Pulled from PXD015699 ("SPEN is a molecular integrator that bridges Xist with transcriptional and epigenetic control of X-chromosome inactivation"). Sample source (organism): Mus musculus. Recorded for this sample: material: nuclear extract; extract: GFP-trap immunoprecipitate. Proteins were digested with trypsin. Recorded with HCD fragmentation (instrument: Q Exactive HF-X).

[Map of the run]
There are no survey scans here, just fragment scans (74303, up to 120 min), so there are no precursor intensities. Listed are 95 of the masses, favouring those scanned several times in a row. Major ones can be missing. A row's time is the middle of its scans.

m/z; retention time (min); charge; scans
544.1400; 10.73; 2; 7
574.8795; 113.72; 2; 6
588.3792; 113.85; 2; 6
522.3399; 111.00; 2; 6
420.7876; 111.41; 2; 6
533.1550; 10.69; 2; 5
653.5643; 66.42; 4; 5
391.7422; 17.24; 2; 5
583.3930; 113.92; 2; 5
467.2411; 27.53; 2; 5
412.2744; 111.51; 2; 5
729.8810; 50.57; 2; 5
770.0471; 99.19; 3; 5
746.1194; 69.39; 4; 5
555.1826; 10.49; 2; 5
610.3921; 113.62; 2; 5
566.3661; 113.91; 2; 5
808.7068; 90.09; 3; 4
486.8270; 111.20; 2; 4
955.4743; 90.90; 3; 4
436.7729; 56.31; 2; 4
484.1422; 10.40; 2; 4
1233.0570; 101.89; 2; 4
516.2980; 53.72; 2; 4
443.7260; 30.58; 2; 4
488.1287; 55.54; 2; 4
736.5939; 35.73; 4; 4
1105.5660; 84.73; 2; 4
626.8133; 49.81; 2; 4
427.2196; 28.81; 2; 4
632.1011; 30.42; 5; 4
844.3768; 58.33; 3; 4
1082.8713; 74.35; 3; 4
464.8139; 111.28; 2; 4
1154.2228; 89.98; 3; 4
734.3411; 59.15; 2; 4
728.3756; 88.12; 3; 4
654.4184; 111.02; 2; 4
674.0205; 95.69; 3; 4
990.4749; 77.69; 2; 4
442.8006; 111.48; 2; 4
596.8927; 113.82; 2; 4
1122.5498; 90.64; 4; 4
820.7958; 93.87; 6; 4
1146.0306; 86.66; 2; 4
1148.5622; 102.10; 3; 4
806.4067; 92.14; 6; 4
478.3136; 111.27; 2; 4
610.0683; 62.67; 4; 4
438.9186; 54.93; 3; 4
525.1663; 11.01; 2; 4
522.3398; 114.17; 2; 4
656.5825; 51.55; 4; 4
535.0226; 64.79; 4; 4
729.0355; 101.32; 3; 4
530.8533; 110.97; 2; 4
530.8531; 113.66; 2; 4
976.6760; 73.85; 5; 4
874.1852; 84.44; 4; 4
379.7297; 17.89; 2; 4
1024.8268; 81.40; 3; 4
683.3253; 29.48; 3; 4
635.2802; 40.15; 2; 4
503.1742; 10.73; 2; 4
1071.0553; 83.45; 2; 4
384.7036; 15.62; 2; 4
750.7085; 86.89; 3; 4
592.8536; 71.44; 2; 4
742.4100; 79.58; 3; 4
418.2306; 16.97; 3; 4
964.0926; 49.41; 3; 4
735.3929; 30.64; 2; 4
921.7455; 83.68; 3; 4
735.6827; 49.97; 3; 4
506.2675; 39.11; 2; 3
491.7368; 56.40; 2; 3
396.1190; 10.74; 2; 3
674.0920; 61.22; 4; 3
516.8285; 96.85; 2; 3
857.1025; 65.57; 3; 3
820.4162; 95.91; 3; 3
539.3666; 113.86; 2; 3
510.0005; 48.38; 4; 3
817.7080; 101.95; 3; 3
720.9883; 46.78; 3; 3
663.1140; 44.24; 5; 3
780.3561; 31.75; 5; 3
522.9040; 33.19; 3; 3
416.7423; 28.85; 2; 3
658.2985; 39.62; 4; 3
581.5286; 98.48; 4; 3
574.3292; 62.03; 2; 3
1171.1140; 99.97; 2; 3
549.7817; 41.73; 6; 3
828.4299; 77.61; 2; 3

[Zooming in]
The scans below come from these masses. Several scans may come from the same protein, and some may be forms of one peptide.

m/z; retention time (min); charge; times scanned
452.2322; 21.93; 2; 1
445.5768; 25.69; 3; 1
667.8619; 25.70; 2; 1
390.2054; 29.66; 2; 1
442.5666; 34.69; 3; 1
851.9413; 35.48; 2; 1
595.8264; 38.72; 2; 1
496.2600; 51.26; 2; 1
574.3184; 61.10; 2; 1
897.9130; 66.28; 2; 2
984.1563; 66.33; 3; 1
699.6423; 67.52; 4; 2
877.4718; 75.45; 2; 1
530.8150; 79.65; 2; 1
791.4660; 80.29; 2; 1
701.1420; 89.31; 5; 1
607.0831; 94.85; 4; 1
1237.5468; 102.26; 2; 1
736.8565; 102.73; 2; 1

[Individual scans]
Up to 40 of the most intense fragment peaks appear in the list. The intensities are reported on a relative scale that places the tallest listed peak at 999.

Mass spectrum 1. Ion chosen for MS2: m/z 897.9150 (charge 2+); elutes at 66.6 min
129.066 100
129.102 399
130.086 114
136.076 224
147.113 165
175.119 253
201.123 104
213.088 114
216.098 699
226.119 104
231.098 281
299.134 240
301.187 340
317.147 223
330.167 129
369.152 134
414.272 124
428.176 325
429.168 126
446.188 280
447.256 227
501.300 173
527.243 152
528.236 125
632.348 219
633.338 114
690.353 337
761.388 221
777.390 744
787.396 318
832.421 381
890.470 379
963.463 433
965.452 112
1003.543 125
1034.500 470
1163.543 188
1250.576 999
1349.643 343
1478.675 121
First choice: TNTEVSEAMAEMSLGPK
How sure: 99%
Interpreted peaks: 1250.576 is y12, 216.098 is b2, 1034.500 is y10, 963.463 is y9, 129.102 is y1-18, 832.421 is y8, 1349.643 is y13, 301.187 is y3, 428.176 is b4-18, 231.098 is int. TE, 446.188 is b4, 299.134 is b3-18, 317.147 is b3, 761.388 is y7, 632.348 is y6, 1163.543 is y11, 501.300 is y5, 147.113 is y1, 527.243 is b5-18, 330.167 is int. TEV, 528.236 is b5-17, 414.272 is y4, 1478.675 is y14, 213.088 is int. TE-18, 130.086 is y1-17, 201.123 is int. SL

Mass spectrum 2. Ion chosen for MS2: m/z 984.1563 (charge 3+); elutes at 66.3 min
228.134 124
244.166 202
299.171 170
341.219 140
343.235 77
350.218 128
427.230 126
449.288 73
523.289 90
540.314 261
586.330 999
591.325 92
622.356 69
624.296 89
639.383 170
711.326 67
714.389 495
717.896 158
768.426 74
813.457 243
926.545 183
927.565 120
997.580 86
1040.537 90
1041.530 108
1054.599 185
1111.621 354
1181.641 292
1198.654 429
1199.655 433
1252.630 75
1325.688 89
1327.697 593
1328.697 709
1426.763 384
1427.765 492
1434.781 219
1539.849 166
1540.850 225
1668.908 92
First choice: SGPEGTLSPTPNPSTTTGSPLEDSPTVVPK
How sure: 60%
Lower-ranked matches: anything else [40%]
Interpreted peaks: 1181.641 is y11, 244.166 is y2, 591.325 is y11(2+), 624.296 is b7-18, 1325.688 is y13, 343.235 is y3, 711.326 is b8-18

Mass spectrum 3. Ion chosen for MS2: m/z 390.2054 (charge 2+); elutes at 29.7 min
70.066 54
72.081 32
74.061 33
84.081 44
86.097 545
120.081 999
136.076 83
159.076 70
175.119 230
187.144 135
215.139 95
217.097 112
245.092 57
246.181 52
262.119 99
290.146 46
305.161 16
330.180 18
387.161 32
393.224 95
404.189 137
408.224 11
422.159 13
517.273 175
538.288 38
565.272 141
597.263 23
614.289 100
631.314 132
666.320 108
First choice: LTGDAFR
How sure: 70%
Lower-ranked matches: anything else [30%]
Interpreted peaks: 120.081 is imm(F), 86.097 is imm(L/I), 175.119 is y1, 565.272 is y5, 187.144 is a2, 666.320 is y6, 393.224 is y3, 215.139 is b2, 159.076 is int. TG, 74.061 is imm(T), 305.161 is y2-17

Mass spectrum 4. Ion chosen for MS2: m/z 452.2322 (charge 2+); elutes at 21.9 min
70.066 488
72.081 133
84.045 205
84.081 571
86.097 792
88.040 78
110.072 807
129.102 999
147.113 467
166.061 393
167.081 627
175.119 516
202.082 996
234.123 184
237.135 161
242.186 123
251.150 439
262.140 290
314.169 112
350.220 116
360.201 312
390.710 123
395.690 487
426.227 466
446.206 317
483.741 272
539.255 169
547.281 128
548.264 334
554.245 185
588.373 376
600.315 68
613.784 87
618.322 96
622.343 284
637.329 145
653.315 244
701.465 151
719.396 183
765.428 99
First choice: IHVYEDK
How sure: 99%
Interpreted peaks: 129.102 is y1-18, 110.072 is imm(H), 86.097 is imm(L/I), 84.081 is imm(K-17), 395.690 is y6(2+), 147.113 is y1, 251.150 is b2, 262.140 is y2, 653.315 is y5, 84.045 is imm(E-18), 554.245 is y4, 72.081 is imm(V), 350.220 is b3, 88.040 is imm(D)

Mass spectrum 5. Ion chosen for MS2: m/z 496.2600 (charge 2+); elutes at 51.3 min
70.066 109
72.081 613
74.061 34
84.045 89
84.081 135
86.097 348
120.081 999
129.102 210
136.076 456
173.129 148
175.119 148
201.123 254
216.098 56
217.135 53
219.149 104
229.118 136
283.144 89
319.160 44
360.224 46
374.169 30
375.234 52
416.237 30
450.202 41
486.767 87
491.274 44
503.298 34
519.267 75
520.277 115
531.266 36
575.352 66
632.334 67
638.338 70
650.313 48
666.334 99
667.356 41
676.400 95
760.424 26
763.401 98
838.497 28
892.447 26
First choice: VELSLMGDK
How sure: 99%
Interpreted peaks: 72.081 is imm(V), 86.097 is imm(L/I), 201.123 is a2, 129.102 is y1-18, 229.118 is b2, 84.081 is imm(K-17), 763.401 is y7, 84.045 is imm(E-18), 650.313 is y6, 319.160 is y3, 450.202 is y4, 892.447 is y8

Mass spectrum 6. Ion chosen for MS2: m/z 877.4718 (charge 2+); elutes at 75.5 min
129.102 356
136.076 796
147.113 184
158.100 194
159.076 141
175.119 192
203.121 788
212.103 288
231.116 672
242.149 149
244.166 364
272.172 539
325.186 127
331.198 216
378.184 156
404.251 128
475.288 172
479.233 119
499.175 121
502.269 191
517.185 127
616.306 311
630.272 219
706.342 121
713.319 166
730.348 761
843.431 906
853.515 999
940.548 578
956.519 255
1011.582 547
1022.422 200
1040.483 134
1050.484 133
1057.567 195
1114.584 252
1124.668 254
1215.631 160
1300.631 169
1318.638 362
First choice: GAADSDLLASPPAIASLGK
How sure: 90%
Interpreted peaks: 853.515 is y9, 940.548 is y10, 1011.582 is y11, 129.102 is y1-18, 1124.668 is y12, 630.272 is b7, 147.113 is y1, 475.288 is y5, 404.251 is y4, 517.185 is b6, 499.175 is b6-18

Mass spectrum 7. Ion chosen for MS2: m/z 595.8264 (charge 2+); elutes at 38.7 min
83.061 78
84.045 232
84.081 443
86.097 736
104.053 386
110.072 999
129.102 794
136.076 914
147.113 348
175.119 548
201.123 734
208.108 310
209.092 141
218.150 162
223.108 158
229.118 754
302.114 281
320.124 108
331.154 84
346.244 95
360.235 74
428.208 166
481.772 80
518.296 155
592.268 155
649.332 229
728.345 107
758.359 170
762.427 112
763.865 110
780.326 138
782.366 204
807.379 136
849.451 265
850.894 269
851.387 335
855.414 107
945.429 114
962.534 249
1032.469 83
Compared with scan 5, this peptide measures about 199.13 Da heavier. The peaks in common include scan 5's b2. Shifted by that mass: that scan's y3 to 518.296 (y5 here), y4 to 649.332 (y6 here), y6 to 849.451 (y8 here), y7 to 962.534 (y9 here).
First choice: VELSLMGDKAK
How sure: 99%
Interpreted peaks: 129.102 is y1-18, 229.118 is b2, 86.097 is imm(L/I), 201.123 is a2, 84.081 is imm(K-17), 104.053 is imm(M), 147.113 is y1, 849.451 is y8, 962.534 is y9, 84.045 is imm(E-18), 649.332 is y6, 218.150 is y2, 518.296 is y5, 346.244 is y3, 481.772 is y9(2+)

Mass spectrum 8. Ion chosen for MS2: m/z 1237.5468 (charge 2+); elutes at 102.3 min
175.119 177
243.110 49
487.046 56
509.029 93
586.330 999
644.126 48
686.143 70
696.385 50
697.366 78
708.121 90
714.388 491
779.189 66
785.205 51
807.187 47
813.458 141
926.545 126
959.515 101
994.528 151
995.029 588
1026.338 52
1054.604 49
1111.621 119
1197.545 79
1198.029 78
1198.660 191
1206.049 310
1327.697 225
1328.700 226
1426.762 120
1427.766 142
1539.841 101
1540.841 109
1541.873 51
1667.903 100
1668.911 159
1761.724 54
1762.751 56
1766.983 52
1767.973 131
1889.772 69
First choice: unidentified

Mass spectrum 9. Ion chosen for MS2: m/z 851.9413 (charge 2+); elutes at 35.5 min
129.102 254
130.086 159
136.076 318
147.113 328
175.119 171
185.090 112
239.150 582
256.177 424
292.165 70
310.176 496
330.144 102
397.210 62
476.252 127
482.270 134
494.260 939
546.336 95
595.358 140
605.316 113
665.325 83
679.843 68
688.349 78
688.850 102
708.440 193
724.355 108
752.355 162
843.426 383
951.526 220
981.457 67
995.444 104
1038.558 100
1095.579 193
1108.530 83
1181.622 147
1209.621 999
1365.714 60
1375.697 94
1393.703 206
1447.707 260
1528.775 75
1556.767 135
First choice: VRPEIINESGNPSYK
How sure: 99%
Interpreted peaks: 1209.621 is b11, 494.260 is y4, 239.150 is b2-17, 310.176 is y2, 256.177 is b2, 843.426 is precursor-17(2+), 147.113 is y1, 136.076 is imm(Y), 1447.707 is y13, 129.102 is y1-18, 951.526 is b8, 1393.703 is b13, 1095.579 is b10, 708.440 is b6, 752.355 is y7, 130.086 is y1-17, 1181.622 is a11, 595.358 is b5, 1556.767 is b14, 482.270 is b4, 476.252 is y4-18, 605.316 is b11(2+), 185.090 is int. PS, 724.355 is y13(2+), 995.444 is y9, 688.850 is b13-17(2+), 1038.558 is b9, 1375.697 is b13-18, 1108.530 is y10, 665.325 is y6, 688.349 is b13-18(2+), 1528.775 is a14, 292.165 is y2-18, 397.210 is y3, 1365.714 is a13

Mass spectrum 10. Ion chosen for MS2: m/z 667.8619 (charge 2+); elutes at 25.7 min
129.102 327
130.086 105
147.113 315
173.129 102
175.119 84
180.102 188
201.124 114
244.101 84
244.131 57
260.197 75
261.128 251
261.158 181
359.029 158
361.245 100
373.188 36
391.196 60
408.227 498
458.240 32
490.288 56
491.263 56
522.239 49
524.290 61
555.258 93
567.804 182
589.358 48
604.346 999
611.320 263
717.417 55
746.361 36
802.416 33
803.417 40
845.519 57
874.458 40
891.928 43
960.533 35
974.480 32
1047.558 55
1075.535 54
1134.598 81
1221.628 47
First choice: LSSSDKQVETLK
How sure: 99%
Interpreted peaks: 129.102 is y1-18, 147.113 is y1, 611.320 is y11(2+), 567.804 is y10(2+), 201.124 is b2, 130.086 is y1-17, 173.129 is a2, 361.245 is y3, 1134.598 is y10, 260.197 is y2, 524.290 is y9(2+), 845.519 is y7, 490.288 is y4, 1047.558 is y9, 717.417 is y6, 1075.535 is b10, 589.358 is y5, 1221.628 is y11, 746.361 is b7, 960.533 is y8, 974.480 is b9

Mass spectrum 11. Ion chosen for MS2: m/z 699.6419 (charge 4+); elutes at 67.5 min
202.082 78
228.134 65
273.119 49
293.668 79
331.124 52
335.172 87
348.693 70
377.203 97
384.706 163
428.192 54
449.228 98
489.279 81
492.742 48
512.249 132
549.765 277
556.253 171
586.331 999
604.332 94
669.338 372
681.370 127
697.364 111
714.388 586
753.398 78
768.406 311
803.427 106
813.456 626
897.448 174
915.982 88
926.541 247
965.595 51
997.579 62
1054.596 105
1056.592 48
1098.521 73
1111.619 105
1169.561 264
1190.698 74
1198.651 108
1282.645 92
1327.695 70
First choice: RRPEVDPLPFPGPFPAGPLAVAGGPRK
How sure: 90%
Interpreted peaks: 681.370 is b12(2+), 1198.651 is b24(2+), 803.427 is b14(2+), 377.203 is b6(2+), 604.332 is b10(2+), 915.982 is b17(2+), 753.398 is b6, 1190.698 is y13, 965.595 is y10, 1056.592 is b20(2+)

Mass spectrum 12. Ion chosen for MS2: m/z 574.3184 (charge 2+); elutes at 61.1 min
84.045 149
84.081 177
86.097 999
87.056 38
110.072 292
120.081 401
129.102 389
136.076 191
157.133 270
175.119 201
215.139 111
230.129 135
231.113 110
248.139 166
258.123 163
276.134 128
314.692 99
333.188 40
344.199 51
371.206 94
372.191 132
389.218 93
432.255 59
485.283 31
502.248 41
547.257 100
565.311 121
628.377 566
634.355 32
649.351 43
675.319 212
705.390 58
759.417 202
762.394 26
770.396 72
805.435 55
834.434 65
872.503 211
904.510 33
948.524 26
First choice: QFIMPVVSAR
How sure: 99%
Interpreted peaks: 86.097 is imm(L/I), 628.377 is y6, 120.081 is imm(F), 872.503 is y8, 759.417 is y7, 175.119 is y1, 248.139 is a2, 258.123 is b2-18, 84.045 is imm(Q-17), 372.191 is b3-17, 276.134 is b2, 565.311 is precursor-18(2+), 314.692 is y6(2+), 371.206 is b3-18, 389.218 is b3, 432.255 is y4, 502.248 is b4-18, 333.188 is y3

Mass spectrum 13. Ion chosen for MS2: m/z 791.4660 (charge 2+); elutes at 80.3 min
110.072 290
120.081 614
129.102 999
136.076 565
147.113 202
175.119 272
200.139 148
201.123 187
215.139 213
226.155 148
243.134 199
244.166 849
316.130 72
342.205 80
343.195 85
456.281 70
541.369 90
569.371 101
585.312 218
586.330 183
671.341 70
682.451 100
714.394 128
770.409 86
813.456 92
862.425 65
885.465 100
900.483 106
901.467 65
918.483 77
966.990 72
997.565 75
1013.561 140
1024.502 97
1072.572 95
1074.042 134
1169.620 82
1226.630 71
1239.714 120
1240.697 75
First choice: KVDLIIWEIEVPK
How sure: 99%
Interpreted peaks: 129.102 is y1-18, 244.166 is y2, 147.113 is y1, 226.155 is y2-18, 1013.561 is y8, 714.394 is y6, 1239.714 is b10, 900.483 is y7, 569.371 is b5, 682.451 is b6, 541.369 is a5, 343.195 is b3, 342.205 is int. DLI, 997.565 is b8, 456.281 is b4

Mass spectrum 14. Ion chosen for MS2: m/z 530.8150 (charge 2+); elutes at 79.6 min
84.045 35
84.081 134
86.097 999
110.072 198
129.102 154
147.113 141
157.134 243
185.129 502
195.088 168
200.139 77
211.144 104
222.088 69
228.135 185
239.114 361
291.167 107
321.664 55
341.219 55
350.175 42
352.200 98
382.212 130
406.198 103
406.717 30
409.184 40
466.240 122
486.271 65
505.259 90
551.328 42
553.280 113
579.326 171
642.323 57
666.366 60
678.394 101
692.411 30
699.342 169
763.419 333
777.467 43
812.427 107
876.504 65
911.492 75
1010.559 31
First choice: LALPLFGAMK
How sure: 99%
Interpreted peaks: 86.097 is imm(L/I), 185.129 is b2, 763.419 is y7, 157.134 is a2, 129.102 is y1-18, 147.113 is y1, 84.081 is imm(K-17), 382.212 is y7(2+), 553.280 is y5, 211.144 is int. LP, 486.271 is int. PLFGA, 876.504 is y8, 666.366 is y6

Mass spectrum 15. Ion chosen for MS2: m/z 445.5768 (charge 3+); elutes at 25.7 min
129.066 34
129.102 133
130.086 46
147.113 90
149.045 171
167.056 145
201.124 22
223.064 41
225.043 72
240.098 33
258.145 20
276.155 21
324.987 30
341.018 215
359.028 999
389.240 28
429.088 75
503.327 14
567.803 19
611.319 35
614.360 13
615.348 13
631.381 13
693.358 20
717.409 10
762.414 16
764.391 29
Same neutral mass as scan 10, in a different charge state and at about the same time. Recurring here: that scan's b2, y1, y6, y10(2+) and y11(2+).
First choice: LSSSDKQVETLK
How sure: 90%
Interpreted peaks: 129.102 is y1-18, 147.113 is y1, 130.086 is y1-17, 611.319 is y11(2+), 201.124 is b2, 567.803 is y10(2+), 717.409 is y6

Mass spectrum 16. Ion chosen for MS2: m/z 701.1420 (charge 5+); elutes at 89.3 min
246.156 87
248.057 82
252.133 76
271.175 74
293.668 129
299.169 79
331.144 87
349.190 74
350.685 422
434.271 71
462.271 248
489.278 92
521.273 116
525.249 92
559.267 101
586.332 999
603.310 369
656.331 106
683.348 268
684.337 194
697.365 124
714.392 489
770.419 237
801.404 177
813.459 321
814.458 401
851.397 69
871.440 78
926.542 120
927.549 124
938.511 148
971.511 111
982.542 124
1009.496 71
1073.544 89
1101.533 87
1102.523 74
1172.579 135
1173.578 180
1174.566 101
First choice: no peptide assigned

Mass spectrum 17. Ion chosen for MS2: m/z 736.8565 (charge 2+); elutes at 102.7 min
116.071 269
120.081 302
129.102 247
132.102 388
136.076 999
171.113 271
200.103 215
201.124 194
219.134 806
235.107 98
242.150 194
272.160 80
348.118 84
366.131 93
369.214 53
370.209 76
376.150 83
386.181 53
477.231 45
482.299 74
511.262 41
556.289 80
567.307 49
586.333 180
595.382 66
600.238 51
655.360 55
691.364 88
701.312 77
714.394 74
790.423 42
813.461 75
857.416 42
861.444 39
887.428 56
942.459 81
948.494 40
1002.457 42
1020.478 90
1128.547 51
First choice: GLAQWVDSYYASL
How sure: 99%
Interpreted peaks: 136.076 is imm(Y), 219.134 is y2, 132.102 is y1, 171.113 is b2, 200.103 is int. AQ, 242.150 is b3, 201.124 is y2-18, 235.107 is int. YA, 366.131 is int. DSY, 1020.478 is b9, 348.118 is int. DSY-18, 556.289 is b5, 272.160 is y3-18, 370.209 is b4, 655.360 is b6, 386.181 is int. AQW, 857.416 is b8

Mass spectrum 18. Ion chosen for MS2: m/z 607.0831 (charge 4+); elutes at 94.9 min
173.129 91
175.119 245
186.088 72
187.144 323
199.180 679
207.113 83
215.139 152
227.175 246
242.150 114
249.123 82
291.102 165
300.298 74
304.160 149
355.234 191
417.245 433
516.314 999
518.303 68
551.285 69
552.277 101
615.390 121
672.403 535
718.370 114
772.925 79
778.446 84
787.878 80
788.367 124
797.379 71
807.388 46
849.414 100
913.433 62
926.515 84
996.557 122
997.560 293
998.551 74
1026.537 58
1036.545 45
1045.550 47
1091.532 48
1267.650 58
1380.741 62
First choice: LLQYADALEHLLSTGQGVVLER
How sure: 99%
Interpreted peaks: 516.314 is y4, 199.180 is a2, 672.403 is y6, 417.245 is y3, 227.175 is b2, 175.119 is y1, 355.234 is b3, 304.160 is y2, 615.390 is y5, 242.150 is int. LQ, 186.088 is int. GQ, 518.303 is b4, 1380.741 is b12, 1267.650 is b11, 1045.550 is y10

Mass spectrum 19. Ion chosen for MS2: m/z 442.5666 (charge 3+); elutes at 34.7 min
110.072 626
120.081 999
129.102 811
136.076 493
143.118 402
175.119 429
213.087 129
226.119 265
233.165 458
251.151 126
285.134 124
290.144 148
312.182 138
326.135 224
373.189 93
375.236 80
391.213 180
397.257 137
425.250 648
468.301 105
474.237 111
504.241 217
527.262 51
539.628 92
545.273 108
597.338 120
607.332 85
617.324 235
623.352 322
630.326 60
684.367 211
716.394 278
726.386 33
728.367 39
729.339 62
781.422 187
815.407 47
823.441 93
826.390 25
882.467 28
First choice: APQFTPSEAHLK
How sure: 99%
Interpreted peaks: 120.081 is imm(F), 129.102 is y1-18, 110.072 is imm(H), 684.367 is y6, 781.422 is y7, 391.213 is y7(2+), 397.257 is y3, 597.338 is y5, 474.237 is int. PQFT, 545.273 is b5, 373.189 is int. PQF, 527.262 is b5-18, 882.467 is y8

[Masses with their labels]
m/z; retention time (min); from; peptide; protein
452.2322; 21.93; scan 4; IHVYEDK; Ankle2
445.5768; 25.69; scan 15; LSSSDKQVETLK; Akap1
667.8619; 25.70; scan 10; LSSSDKQVETLK; Akap1
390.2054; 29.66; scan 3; LTGDAFR (uncertain); Txndc12, if the peptide is right
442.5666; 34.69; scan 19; APQFTPSEAHLK; Kmt2b
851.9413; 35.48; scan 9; VRPEIINESGNPSYK; Txndc12
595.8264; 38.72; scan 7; VELSLMGDKAK; Akap1
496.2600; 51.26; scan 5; VELSLMGDK; Akap1
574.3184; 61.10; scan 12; QFIMPVVSAR; Kmt2b
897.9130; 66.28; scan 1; TNTEVSEAMAEMSLGPK; Ankle2
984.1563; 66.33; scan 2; SGPEGTLSPTPNPSTTTGSPLEDSPTVVPK (uncertain); Kmt2b, if the peptide is right
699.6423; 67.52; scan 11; RRPEVDPLPFPGPFPAGPLAVAGGPRK; Esrra
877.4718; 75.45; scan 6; GAADSDLLASPPAIASLGK; Ankle2
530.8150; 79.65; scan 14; LALPLFGAMK; Slc4a1ap
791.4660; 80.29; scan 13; KVDLIIWEIEVPK; Akap1
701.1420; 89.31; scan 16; unassigned; -
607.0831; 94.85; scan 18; LLQYADALEHLLSTGQGVVLER; Ndufa10
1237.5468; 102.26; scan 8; unassigned; -
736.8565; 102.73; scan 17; GLAQWVDSYYASL; Akap1

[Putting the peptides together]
- Scans 1, 4 and 6: 3 peptides of Ankyrin repeat and LEM domain-containing protein 2 (Ankle2, Q6P1H6). These scans cover residues 223-229, 780-798 and 803-819 of its 964 residues.
- Scans 5, 7, 10, 13, 15 and 17: 5 peptides of A-kinase anchor protein 1, mitochondrial (Akap1, O08715). These scans cover residues 33-44, 127-137, 558-570 and 845-857 of its 857 residues.
- Scans 12 and 19: 2 peptides of Histone-lysine N-methyltransferase 2B (Kmt2b, O08550). These scans cover residues 536-545 and 656-667 of its 2713 residues. Scan 2 may belong here too.